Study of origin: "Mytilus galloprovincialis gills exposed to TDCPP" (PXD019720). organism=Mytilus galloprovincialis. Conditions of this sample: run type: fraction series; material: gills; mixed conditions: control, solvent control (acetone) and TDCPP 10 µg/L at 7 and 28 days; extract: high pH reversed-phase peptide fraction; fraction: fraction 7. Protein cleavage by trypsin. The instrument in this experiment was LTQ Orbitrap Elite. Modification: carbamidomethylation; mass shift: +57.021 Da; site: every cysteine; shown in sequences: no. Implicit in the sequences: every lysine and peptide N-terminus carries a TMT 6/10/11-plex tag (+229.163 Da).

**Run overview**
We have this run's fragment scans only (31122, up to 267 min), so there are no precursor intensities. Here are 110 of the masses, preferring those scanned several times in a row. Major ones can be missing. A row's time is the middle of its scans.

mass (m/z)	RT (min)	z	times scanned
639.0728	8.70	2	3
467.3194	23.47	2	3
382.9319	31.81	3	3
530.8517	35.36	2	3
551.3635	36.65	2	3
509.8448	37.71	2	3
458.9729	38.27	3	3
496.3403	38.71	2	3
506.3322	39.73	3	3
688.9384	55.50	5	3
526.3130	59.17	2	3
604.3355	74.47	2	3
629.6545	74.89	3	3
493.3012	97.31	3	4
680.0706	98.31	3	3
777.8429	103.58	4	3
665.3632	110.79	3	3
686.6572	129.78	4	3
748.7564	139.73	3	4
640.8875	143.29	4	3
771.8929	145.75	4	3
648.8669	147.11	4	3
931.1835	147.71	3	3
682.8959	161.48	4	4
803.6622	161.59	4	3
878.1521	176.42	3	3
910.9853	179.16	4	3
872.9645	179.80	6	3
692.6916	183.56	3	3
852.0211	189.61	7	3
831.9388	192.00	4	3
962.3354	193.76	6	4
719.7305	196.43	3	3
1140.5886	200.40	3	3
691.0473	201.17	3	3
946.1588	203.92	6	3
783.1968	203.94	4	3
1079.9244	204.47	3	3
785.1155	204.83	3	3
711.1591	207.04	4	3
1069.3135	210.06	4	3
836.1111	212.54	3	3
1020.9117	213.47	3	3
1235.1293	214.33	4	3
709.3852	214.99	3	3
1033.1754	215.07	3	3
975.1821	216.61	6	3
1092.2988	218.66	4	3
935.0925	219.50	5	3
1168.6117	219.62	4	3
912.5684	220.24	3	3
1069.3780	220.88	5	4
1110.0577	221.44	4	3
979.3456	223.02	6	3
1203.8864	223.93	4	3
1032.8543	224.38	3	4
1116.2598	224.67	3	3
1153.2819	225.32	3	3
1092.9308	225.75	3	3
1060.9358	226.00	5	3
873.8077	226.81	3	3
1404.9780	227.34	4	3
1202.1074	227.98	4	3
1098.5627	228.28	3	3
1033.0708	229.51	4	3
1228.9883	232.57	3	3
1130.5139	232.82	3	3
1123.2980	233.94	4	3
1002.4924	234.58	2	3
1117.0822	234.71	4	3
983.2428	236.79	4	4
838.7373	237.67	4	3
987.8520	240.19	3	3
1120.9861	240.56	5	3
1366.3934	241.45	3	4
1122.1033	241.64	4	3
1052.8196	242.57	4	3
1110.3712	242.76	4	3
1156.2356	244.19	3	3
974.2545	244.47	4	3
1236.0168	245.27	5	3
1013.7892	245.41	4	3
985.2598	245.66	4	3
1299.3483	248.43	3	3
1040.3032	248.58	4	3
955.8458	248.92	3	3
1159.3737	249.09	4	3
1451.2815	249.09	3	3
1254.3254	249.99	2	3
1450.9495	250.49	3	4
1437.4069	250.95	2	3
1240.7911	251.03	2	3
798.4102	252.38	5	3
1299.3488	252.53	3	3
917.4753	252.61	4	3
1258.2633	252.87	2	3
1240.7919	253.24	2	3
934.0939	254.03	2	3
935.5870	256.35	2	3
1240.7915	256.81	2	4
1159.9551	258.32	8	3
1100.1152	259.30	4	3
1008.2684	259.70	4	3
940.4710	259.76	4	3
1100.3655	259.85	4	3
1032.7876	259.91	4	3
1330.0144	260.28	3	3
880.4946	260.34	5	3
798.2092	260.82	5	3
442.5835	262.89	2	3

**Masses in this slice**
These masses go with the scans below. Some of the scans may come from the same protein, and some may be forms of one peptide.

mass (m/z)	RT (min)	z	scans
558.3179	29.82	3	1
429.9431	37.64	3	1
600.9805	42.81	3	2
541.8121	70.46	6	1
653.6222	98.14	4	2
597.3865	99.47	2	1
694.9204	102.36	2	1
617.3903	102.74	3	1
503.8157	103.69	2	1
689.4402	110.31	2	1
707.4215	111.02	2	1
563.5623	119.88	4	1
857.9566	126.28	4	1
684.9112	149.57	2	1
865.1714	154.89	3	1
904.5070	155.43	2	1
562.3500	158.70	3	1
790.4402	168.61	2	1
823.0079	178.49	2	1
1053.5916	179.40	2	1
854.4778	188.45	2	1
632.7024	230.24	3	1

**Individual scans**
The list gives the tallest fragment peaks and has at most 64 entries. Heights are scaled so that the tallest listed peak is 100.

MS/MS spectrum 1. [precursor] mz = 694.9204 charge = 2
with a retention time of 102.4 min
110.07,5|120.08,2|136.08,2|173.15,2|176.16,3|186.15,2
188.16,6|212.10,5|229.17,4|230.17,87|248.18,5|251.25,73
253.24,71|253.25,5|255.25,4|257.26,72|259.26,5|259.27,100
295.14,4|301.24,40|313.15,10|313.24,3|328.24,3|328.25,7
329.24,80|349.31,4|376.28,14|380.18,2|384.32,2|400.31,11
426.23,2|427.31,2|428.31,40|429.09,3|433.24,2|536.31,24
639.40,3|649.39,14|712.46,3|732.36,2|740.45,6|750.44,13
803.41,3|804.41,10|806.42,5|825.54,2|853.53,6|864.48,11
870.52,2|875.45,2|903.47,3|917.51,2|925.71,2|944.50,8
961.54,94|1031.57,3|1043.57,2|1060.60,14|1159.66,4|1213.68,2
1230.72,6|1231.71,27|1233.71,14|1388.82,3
Proposed sequence: VVPNTLCK [99%]
Marked peaks:
intact tag	230.17
int PNT-H2O	295.14
a1	301.24
int PNT	313.15
b1	329.24
y1	376.28
a2	400.31
int PNTL	426.23
b2	428.31
y2	536.31
b4	639.40
y3	649.39
a5	712.46
b5	740.45
y4	750.44
a6	825.54
b6	853.53
y5	864.48
y6-NH3	944.50
y6	961.54
y7-NH3	1043.57
y7	1060.60
precursor	1388.82

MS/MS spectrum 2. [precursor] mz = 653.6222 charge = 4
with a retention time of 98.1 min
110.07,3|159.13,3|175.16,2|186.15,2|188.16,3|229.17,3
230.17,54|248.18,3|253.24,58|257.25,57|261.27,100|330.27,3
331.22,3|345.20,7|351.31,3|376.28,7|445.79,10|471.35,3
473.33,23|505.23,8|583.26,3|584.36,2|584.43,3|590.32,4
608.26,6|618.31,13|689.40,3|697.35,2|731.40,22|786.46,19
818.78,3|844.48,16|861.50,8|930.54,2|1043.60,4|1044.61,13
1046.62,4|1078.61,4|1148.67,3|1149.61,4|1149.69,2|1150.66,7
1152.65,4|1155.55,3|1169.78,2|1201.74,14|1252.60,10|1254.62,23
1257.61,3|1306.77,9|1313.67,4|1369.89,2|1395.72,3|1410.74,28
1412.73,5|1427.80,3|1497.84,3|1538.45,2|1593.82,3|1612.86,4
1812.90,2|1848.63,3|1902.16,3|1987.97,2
Proposed sequence: DCILLKPPCGGRPSEPK [99%]
Marked peaks:
intact tag	230.17
b1	345.20
y1	376.28
y2	473.33
b2	505.23
y3-H2O	584.36
int LLK	584.43
a3	590.32
b3	618.31
y4	689.40
y11-NH3++	697.35
b4	731.40
y5	786.46
b5	844.48
b6	1201.74
y11	1410.74

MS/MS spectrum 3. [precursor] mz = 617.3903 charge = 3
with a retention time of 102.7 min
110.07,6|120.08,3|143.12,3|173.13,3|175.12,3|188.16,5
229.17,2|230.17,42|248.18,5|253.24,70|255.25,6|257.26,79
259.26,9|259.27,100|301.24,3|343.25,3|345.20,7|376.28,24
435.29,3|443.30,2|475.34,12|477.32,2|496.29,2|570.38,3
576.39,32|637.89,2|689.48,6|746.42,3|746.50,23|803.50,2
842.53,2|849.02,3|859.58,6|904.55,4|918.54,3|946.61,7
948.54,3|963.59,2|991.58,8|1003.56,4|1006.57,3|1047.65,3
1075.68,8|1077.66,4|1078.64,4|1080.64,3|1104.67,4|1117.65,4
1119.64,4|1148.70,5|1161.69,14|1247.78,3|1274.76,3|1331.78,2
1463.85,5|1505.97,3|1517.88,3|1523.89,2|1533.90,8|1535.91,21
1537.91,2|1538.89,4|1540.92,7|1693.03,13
Proposed sequence: DKTTSLGITVK [99%]
Marked peaks:
intact tag	230.17
b1	345.20
y1	376.28
y2	475.34
b5++	496.29
y3	576.39
b8++	637.89
y4	689.48
y5	746.50
b3	803.50
y6	859.58
b4	904.55
y7	946.61
a5	963.59
b5	991.58
y8	1047.65
b6	1104.67
y9	1148.70
b7	1161.69
b8	1274.76
y10	1505.97

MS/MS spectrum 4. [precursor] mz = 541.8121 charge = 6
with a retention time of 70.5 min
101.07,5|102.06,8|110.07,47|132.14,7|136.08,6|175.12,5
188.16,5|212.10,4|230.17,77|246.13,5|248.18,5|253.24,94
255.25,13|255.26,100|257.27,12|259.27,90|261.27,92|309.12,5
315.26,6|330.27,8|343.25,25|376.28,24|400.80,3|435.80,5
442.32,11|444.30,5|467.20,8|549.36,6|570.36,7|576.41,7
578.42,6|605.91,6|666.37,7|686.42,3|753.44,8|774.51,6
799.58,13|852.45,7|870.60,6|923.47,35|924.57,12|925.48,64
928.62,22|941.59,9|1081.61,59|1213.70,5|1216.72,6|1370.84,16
Proposed sequence: LVKEPNNQGGNEHCINIHKK [99%]
Marked peaks:
Q immonium	101.07
E immonium	102.06
H immonium	110.07
intact tag	230.17
a1	315.26
b1	343.25
y1	376.28
y3++	435.80
b2	442.32
y5++	549.36
b6++	570.36
y6++	605.91
b3	799.58
y3	870.60
b4	928.62
y7	1370.84

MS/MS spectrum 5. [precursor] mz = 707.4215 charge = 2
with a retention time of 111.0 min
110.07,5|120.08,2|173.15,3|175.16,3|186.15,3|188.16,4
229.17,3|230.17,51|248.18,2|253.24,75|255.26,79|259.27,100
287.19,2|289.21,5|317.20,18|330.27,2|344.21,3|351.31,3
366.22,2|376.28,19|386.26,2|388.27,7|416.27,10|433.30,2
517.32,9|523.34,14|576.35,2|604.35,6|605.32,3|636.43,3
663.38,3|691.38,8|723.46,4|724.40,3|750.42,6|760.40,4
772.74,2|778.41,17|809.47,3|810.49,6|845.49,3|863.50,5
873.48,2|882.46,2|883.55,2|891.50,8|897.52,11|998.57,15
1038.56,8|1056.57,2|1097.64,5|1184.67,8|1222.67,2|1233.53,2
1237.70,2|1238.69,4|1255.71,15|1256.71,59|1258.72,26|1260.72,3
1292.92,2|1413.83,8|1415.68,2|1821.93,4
Proposed sequence: SVTSSSLFK [99%]
Marked peaks:
F immonium	120.08
intact tag	230.17
a1	289.21
b1	317.20
y1	376.28
a2	388.27
b2	416.27
b3	517.32
y2	523.34
a4	576.35
b4	604.35
y3	636.43
a5	663.38
b5	691.38
y4	723.46
a6	750.42
b6-H2O	760.40
b6	778.41
y5	810.49
a7	863.50
b7-H2O	873.48
b7	891.50
y6	897.52
y7	998.57
b8	1038.56
y8	1097.64
precursor	1413.83

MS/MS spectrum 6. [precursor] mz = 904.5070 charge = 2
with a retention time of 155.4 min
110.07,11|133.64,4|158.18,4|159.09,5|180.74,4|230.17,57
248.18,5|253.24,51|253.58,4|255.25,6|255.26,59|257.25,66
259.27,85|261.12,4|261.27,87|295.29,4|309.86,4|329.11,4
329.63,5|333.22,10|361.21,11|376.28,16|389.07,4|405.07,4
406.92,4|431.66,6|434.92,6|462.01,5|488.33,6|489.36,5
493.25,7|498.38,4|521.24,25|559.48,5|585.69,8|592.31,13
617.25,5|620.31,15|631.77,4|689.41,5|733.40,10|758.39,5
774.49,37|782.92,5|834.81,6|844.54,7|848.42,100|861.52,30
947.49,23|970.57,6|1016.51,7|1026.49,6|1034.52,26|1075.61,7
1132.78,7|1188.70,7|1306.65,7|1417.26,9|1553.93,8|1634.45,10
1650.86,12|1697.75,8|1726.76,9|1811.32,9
Proposed sequence: MCVLDVSPTSLK [99%]
Marked peaks:
intact tag	230.17
a1	333.22
b1	361.21
y1	376.28
y2	489.36
a2	493.25
b2	521.24
a3	592.31
b3	620.31
b4	733.40
y5	774.49
b5	848.42
y6	861.52
b6	947.49
b7-H2O	1016.51
b7	1034.52
y8	1075.61
y9	1188.70

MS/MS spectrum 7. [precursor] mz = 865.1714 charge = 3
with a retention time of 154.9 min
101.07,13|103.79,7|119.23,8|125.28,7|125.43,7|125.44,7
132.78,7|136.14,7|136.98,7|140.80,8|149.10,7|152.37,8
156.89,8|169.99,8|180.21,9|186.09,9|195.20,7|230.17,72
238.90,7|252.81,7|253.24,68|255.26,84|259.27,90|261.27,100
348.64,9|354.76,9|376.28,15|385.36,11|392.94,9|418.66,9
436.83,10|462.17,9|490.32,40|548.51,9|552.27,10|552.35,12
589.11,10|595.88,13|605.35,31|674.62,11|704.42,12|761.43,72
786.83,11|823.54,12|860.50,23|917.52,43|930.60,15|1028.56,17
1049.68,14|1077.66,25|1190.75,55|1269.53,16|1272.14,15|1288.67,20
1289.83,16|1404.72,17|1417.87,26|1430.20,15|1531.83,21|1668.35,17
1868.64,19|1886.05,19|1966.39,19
Proposed sequence: IKTEFLVQMQGVGVDNK [99%]
Marked peaks:
Q immonium	101.07
intact tag	230.17
y1	376.28
y2	490.32
b6++	595.88
y3	605.35
y4	704.42
y5	761.43
y6	860.50
y7	917.52
b4	930.60
y8-NH3	1028.56
a5	1049.68
b5	1077.66
b6	1190.75
b7	1289.83
b8	1417.87

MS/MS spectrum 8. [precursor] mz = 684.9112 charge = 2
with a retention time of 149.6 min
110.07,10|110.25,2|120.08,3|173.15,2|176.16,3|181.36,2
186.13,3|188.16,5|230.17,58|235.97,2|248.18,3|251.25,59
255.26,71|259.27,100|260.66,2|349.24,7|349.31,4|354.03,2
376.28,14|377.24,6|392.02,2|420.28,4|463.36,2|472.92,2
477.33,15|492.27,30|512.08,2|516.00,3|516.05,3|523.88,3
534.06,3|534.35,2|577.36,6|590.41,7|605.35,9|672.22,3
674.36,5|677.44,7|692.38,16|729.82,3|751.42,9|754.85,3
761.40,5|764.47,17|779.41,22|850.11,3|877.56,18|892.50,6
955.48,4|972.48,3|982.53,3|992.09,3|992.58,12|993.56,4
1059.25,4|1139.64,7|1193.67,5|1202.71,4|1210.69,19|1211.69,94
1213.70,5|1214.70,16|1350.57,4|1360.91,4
Proposed sequence: FDLSSITK [99%]
Marked peaks:
F immonium	120.08
intact tag	230.17
a1	349.24
y1	376.28
b1	377.24
y2	477.33
b2	492.27
a3	577.36
y3	590.41
b3	605.35
y4	677.44
b4	692.38
a5	751.42
b5-H2O	761.40
y5	764.47
b5	779.41
y6	877.56
b6	892.50
y7	992.58

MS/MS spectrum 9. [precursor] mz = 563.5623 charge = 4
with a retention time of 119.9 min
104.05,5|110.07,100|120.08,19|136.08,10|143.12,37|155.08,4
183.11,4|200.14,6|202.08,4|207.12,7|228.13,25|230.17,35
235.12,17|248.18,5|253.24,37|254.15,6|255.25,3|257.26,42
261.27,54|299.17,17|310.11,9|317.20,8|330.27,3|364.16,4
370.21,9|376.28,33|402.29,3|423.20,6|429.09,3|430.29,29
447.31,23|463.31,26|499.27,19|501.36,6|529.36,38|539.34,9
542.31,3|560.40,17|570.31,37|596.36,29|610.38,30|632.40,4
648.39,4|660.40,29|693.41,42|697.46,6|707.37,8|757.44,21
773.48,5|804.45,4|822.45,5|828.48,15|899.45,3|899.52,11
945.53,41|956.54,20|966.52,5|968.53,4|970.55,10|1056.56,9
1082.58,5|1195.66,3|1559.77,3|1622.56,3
Proposed sequence: SLVMIGDHLPHEPGYK [99%]
Marked peaks:
M immonium	104.05
H immonium	110.07
Y immonium	136.08
intact tag	230.17
int GDH	310.11
b1	317.20
int PHE	364.16
y1	376.28
a2	402.29
int IGDH	423.20
b2	430.29
a3	501.36
b3	529.36
y2	539.34
y3	596.36
a4	632.40
b4	660.40
y4	693.41
b5	773.48
y5-H2O	804.45
y5	822.45
b7	945.53
y7	1056.56
b8	1082.58
b9	1195.66

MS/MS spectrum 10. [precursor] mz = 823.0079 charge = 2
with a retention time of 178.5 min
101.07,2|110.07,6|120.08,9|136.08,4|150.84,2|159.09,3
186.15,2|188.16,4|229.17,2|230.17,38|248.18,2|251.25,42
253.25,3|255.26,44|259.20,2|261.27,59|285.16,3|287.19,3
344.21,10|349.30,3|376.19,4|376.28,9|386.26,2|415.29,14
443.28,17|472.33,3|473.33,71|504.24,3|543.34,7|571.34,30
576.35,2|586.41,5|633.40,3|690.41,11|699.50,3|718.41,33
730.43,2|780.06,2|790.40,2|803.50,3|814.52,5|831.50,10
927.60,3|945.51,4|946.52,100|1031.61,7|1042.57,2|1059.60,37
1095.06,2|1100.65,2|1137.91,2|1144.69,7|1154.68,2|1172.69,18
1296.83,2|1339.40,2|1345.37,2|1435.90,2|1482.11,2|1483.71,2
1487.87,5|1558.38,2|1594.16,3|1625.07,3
Proposed sequence: GGVQFIDLIPK [99%]
Marked peaks:
Q immonium	101.07
F immonium	120.08
intact tag	230.17
a1	259.20
int GVQ	285.16
b1	287.19
b2	344.21
int FID	376.19
y1	376.28
a3	415.29
b3	443.28
y2	473.33
int QFID	504.24
a4	543.34
b4	571.34
y3	586.41
a5	690.41
y4	699.50
b5	718.41
a6	803.50
y5	814.52
b6	831.50
y6	927.60
b7	946.52
a8	1031.61
b8-NH3	1042.57
b8	1059.60
a9	1144.69
b9-H2O	1154.68
b9	1172.69

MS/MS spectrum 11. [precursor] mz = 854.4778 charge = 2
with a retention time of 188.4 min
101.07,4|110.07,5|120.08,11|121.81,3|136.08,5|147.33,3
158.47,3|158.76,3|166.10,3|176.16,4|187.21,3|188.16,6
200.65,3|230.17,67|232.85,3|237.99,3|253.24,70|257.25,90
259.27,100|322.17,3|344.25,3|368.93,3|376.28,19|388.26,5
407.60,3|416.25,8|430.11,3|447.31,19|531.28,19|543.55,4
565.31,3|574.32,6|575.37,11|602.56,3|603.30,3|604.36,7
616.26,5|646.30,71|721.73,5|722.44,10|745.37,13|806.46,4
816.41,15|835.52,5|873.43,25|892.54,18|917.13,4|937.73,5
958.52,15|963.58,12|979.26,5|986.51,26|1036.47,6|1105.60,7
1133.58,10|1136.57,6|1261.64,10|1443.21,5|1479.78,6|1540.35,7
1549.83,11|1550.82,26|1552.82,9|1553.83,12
Proposed sequence: WDDVAGLFQAK [99%]
Marked peaks:
Q immonium	101.07
F immonium	120.08
intact tag	230.17
y1	376.28
a1	388.26
b1	416.25
y2	447.31
b2	531.28
y3	575.37
b3	646.30
y4	722.44
b4	745.37
b5	816.41
y5	835.52
b6	873.43
y6	892.54
a7	958.52
y7	963.58
b7	986.51
a8	1105.60
b8	1133.58
b9	1261.64

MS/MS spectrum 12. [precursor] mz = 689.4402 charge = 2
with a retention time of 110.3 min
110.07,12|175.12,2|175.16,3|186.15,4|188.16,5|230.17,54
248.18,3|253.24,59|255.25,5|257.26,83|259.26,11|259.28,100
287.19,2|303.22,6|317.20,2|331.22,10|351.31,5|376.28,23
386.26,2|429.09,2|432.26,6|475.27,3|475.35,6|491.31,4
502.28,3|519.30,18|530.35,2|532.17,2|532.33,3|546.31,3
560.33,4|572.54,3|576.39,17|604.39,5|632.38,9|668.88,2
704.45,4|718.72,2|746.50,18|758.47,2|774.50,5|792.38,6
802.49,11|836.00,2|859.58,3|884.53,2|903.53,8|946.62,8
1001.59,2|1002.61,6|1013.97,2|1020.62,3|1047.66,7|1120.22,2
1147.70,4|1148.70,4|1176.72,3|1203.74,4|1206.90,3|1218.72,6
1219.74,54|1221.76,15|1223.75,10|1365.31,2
Compared with scan 3, the neutral mass is about 472.28 Da lighter. Recurring here: that scan's y1, y2, y3, y5, y6, y7 and y8. Shifted by that mass: scan 3's b3 to 331.22 (b1 here), b4 to 432.26 (b2 here), b5 to 519.30 (b3 here), b6 to 632.38 (b4 here), b8 to 802.49 (b6 here).
Proposed sequence: TTSLGITVK [99%]
Marked peaks:
intact tag	230.17
a1	303.22
b1	331.22
y1	376.28
b2	432.26
y2	475.35
a3	491.31
b3	519.30
y3	576.39
a4	604.39
b4	632.38
y5	746.50
a6	774.50
b6	802.49
y6	859.58
b7	903.53
y7	946.62
b8	1002.61
y8	1047.66

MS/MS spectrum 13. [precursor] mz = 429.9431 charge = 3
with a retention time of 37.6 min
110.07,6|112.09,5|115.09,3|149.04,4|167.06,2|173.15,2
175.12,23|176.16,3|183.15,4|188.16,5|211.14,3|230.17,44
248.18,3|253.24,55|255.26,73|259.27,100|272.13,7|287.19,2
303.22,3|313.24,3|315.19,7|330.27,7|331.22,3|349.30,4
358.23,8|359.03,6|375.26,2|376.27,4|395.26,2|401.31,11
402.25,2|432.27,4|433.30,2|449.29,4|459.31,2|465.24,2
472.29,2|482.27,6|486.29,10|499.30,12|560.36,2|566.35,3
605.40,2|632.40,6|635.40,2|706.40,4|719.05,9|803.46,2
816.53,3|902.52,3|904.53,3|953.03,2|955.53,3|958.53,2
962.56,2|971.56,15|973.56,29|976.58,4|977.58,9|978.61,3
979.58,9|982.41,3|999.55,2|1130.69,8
Proposed sequence: TTKPLNR [90%]
Marked peaks:
R-NH3 immonium	112.09
y1	175.12
intact tag	230.17
y2-NH3	272.13
a1	303.22
b1	331.22
b3++	395.26
b2	432.27
y4-NH3	482.27
y4	499.30

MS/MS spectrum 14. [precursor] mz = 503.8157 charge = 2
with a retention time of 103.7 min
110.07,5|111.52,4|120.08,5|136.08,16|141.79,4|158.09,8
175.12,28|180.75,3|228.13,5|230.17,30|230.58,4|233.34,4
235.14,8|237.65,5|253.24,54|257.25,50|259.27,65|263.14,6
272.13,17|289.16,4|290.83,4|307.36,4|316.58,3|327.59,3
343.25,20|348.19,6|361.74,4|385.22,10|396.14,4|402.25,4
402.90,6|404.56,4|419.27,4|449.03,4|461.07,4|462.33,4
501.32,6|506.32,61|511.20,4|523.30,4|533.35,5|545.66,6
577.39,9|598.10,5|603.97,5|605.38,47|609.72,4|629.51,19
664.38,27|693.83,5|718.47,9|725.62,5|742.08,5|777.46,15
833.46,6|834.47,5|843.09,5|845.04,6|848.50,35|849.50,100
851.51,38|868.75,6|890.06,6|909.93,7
Proposed sequence: LYVLGGR [90%]
Marked peaks:
Y immonium	136.08
y1-NH3	158.09
y1	175.12
int LGG	228.13
intact tag	230.17
y3-NH3	272.13
y3	289.16
b1	343.25
y4-NH3	385.22
y4	402.25
y5	501.32
b2	506.32
a3	577.39
b3	605.38
y6	664.38
b4	718.47

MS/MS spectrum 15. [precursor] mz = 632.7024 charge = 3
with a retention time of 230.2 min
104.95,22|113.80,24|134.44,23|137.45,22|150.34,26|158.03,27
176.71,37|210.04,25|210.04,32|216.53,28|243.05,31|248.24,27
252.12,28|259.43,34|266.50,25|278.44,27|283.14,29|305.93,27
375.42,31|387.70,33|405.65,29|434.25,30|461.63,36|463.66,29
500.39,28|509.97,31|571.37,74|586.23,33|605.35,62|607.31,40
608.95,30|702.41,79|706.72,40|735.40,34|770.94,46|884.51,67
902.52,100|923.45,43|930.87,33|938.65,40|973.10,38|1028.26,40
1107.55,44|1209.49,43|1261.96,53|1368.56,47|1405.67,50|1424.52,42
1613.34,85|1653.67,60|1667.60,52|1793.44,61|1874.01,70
Proposed sequence: LVEMISILYDNK [50%] / anything else [50%]
Marked peaks:
b3	571.37
y3	605.35
b4	702.41
b6-H2O	884.51
b6	902.52

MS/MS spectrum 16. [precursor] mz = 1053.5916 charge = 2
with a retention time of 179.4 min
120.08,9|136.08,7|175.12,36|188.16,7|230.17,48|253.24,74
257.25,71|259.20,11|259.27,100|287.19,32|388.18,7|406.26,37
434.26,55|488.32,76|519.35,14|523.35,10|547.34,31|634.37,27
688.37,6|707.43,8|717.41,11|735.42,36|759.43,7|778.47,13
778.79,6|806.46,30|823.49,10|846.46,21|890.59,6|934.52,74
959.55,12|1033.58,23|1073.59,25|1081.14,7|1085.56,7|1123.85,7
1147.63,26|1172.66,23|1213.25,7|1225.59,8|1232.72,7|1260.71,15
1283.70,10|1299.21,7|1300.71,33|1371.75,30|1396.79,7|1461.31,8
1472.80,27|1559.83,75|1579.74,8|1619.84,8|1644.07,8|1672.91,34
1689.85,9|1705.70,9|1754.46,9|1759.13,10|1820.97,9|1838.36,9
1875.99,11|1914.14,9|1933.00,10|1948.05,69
Proposed sequence: GFLSTAQVNLSGVDLTVR [99%]
Marked peaks:
F immonium	120.08
y1	175.12
intact tag	230.17
a1	259.20
b1	287.19
int STAQ	388.18
a2	406.26
b2	434.26
y4	488.32
a3	519.35
b3	547.34
b4	634.37
a5	707.43
b5-H2O	717.41
b5	735.42
y7	759.43
a6	778.47
b6	806.46
y8	846.46
b7	934.52
y9	959.55
b8	1033.58
y10	1073.59
b9	1147.63
y11	1172.66
a10	1232.72
b10	1260.71
y12-NH3	1283.70
y12	1300.71
y13	1371.75
y14	1472.80
y15	1559.83
y16	1672.91

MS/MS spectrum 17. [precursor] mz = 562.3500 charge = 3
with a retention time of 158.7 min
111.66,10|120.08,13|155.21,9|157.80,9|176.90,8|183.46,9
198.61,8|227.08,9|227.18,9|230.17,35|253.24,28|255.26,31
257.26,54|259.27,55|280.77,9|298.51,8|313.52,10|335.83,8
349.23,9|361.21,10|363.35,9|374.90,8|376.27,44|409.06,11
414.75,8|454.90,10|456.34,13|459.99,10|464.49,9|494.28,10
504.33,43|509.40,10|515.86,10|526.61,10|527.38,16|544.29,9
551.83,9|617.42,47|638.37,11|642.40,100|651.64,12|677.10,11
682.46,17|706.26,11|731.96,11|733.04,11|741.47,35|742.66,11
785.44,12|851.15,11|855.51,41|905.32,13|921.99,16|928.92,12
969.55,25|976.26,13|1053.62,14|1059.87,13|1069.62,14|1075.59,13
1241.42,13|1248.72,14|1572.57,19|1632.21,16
Proposed sequence: LLADVNNVIQK [99%]
Marked peaks:
intact tag	230.17
y1	376.27
b2	456.34
y2	504.33
b3	527.38
y3	617.42
b4	642.40
b5	741.47
b6	855.51
b7	969.55

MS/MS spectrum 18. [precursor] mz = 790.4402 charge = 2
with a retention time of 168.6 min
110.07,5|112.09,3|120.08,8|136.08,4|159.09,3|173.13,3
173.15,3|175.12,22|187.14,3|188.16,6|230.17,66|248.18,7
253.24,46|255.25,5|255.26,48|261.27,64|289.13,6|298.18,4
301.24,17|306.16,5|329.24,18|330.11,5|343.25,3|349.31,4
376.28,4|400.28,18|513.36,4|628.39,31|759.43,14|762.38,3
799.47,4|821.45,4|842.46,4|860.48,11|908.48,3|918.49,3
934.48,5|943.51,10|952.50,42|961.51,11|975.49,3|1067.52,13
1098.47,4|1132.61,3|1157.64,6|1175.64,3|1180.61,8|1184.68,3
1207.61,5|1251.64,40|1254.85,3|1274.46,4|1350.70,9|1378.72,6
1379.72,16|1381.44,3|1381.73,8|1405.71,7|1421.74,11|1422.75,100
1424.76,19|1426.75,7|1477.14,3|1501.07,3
Proposed sequence: VALDMTTLTVMR [99%]
Marked peaks:
R-NH3 immonium	112.09
y1	175.12
intact tag	230.17
y2-NH3	289.13
a1	301.24
y2	306.16
b1	329.24
b2	400.28
b3	513.36
b4	628.39
b5	759.43
y7	821.45
b6-H2O	842.46
b6	860.48
y8-H2O	934.48
b7-H2O	943.51
y8	952.50
b7	961.51
y9	1067.52
b9-H2O	1157.64
b9	1175.64
y10	1180.61
y11	1251.64

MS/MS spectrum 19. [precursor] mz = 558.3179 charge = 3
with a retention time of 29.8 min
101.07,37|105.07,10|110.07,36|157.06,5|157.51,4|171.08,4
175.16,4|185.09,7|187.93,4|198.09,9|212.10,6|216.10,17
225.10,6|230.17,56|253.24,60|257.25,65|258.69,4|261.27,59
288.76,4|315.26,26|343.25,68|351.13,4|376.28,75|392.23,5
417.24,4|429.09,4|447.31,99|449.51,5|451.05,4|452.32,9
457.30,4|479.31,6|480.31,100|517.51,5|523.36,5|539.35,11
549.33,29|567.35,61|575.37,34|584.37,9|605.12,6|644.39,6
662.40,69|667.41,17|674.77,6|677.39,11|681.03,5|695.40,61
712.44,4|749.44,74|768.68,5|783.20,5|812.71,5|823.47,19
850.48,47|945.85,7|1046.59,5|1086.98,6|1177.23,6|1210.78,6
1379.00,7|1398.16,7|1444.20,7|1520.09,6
Proposed sequence: IHSQQTSSQAK [99%]
Marked peaks:
Q immonium	101.07
H immonium	110.07
int SQ-H2O	198.09
int SQ	216.10
int HS	225.10
intact tag	230.17
a1	315.26
b1	343.25
y1	376.28
y6-NH3++	417.24
y2	447.31
a2	452.32
b2	480.31
a3	539.35
b3-H2O	549.33
b3	567.35
y3	575.37
y4-H2O	644.39
y4	662.40
a4	667.41
b4-H2O	677.39
b4	695.40
y5	749.44
b5	823.47
y6	850.48

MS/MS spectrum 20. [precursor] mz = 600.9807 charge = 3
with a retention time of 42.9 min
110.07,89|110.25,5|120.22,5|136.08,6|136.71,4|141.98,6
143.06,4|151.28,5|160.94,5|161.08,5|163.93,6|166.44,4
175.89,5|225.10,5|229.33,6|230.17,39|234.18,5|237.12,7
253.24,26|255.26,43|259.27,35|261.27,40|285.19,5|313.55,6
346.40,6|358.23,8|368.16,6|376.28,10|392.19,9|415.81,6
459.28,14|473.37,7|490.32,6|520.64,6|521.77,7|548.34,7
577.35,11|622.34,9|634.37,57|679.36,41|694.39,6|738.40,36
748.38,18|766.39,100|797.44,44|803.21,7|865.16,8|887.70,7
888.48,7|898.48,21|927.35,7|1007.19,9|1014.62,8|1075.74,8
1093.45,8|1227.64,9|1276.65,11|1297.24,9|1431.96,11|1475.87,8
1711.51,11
Proposed sequence: QTYGSHTYGSNK [99%]
Marked peaks:
H immonium	110.07
Y immonium	136.08
int SH	225.10
intact tag	230.17
b1	358.23
y1	376.28
b2	459.28
y2	490.32
y3	577.35
b3	622.34
y4	634.37
b4	679.36
a5	738.40
b5-H2O	748.38
b5	766.39
y5	797.44
y6	898.48

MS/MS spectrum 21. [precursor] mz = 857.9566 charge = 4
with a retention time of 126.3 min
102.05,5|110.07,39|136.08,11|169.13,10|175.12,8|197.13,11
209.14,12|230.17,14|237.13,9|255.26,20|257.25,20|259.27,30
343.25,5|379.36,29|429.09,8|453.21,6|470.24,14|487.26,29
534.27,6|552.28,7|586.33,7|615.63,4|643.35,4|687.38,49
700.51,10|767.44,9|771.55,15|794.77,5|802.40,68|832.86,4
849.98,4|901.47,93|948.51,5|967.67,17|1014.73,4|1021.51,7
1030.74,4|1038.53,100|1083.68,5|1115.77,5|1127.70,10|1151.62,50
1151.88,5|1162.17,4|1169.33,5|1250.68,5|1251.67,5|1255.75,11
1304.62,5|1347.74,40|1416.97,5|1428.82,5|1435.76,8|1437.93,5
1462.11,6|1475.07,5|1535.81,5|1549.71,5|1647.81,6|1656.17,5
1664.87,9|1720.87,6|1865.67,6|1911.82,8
Proposed sequence: LKAPVCQGYGMTETSPVIHVDTVPNTR [99%]
Marked peaks:
E immonium	102.05
H immonium	110.07
Y immonium	136.08
int PV-CO	169.13
y1	175.12
int PV	197.13
int HV-CO	209.14
intact tag	230.17
int HV	237.13
b1	343.25
int HVDT	453.21
y4-NH3	470.24
y4	487.26
y5	586.33
y6	687.38
b2	700.51
b3	771.55
y7	802.40
y8	901.47
b22+++	948.51
b5	967.67
y9-NH3	1021.51
y9	1038.53
b6	1127.70
y10	1151.62
y11	1250.68
b7	1255.75
y12	1347.74
y14	1535.81
y15-NH3	1647.81
y15	1664.87

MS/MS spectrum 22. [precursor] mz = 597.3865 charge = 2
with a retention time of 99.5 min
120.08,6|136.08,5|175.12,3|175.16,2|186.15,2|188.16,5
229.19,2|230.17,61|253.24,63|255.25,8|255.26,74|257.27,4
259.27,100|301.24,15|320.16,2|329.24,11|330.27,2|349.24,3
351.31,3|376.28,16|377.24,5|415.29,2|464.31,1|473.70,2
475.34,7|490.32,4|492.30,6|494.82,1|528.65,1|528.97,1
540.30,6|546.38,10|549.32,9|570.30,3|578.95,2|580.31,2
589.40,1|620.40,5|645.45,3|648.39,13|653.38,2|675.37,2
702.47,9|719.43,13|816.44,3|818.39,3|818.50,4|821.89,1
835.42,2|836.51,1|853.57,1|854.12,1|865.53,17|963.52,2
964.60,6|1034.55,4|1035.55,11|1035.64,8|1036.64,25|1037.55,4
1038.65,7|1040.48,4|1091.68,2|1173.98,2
Proposed sequence: VYGVAVK [90%]
Marked peaks:
Y immonium	136.08
intact tag	230.17
a1	301.24
int YGV	320.16
b1	329.24
y1	376.28
a2	464.31
y2	475.34
b2	492.30
y3	546.38
b3	549.32
a4	620.40
y4	645.45
b4	648.39
y5	702.47
b5	719.43
b6	818.50
y6	865.53

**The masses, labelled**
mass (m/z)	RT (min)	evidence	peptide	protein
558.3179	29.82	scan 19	IHSQQTSSQAK	Uncharacterized protein (A0A8B6BZ76)
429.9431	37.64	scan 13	TTKPLNR	VWFA domain-containing protein (A0A8B6HIP6)
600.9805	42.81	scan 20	QTYGSHTYGSNK	Uncharacterized protein (A0A8B6BZ76)
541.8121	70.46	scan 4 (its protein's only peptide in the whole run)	LVKEPNNQGGNEHCINIHKK	C-type lectin domain-containing protein (A0A8B6EW47) (rests on one peptide)
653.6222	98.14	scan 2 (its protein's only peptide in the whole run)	DCILLKPPCGGRPSEPK	Chitin-binding type-4 domain-containing protein (A0A8B6DL47) (rests on one peptide)
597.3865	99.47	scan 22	VYGVAVK	VWFA domain-containing protein (A0A8B6HIP6)
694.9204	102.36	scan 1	VVPNTLCK	Luciferin 4-monooxygenase (A0A8B6FHM2)
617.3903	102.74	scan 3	DKTTSLGITVK	MAGUK p55 subfamily member 6 (A0A8B6DCW7)
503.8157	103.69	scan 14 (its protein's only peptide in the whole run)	LYVLGGR	Attractin/MKLN-like beta-propeller domain-containing protein (A0A8B6GL91) (rests on one peptide)
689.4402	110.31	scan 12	TTSLGITVK	MAGUK p55 subfamily member 6 (A0A8B6DCW7)
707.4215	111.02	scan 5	SVTSSSLFK	VWFA domain-containing protein (A0A8B6HIP6)
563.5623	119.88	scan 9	SLVMIGDHLPHEPGYK	a variant or close relative of VWFA domain-containing protein (A0A8B6HIP6)
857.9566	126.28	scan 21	LKAPVCQGYGMTETSPVIHVDTVPNTR	Luciferin 4-monooxygenase (A0A8B6FHM2)
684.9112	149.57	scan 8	FDLSSITK	Luciferin 4-monooxygenase (A0A8B6FHM2)
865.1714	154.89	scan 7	IKTEFLVQMQGVGVDNK	vesicle-fusing ATPase (A0A8B6GF72)
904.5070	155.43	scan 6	MCVLDVSPTSLK	MAGUK p55 subfamily member 6 (A0A8B6DCW7)
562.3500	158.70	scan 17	LLADVNNVIQK	MAGUK p55 subfamily member 6 (A0A8B6DCW7)
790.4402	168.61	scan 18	VALDMTTLTVMR	26S proteasome regulatory subunit T4 (A0A8B6G690)
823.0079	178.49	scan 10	GGVQFIDLIPK	Luciferin 4-monooxygenase (A0A8B6FHM2)
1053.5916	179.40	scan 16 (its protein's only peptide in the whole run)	GFLSTAQVNLSGVDLTVR	Cullin 3 (A0A8B6EPH2) (rests on one peptide)
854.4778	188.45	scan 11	WDDVAGLFQAK	vesicle-fusing ATPase (A0A8B6GF72)
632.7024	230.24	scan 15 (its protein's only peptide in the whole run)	LVEMISILYDNK (uncertain)	Mitochondria-eating protein C-terminal domain-containing protein (A0A8B6EGV7), if the peptide is right (rests on one peptide)

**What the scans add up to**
- Scans 1, 8, 10 and 21: 4 peptides of Luciferin 4-monooxygenase (MGAL_10B089399, A0A8B6FHM2). These scans cover residues 343-350, 370-396, 402-409 and 551-561 of its 579 residues.
- Scans 3, 6, 12 and 17: 4 peptides of MAGUK p55 subfamily member 6 (MGAL_10B005294, A0A8B6DCW7). These scans cover residues 75-85, 152-162 and 450-461 of its 569 residues.
- Scans 5, 9, 13 and 22: 4 peptides of VWFA domain-containing protein (MGAL_10B022924, A0A8B6HIP6) or of its close relatives.
- Scans 7 and 11: 2 peptides of vesicle-fusing ATPase (MGAL_10B041428, A0A8B6GF72). These scans cover residues 149-159 and 270-286 of its 460 residues.
- Scans 19 and 20: 2 peptides of Uncharacterized protein (MGAL_10B006584, A0A8B6BZ76). These scans cover residues 1137-1148 and 1258-1268 of its 1283 residues.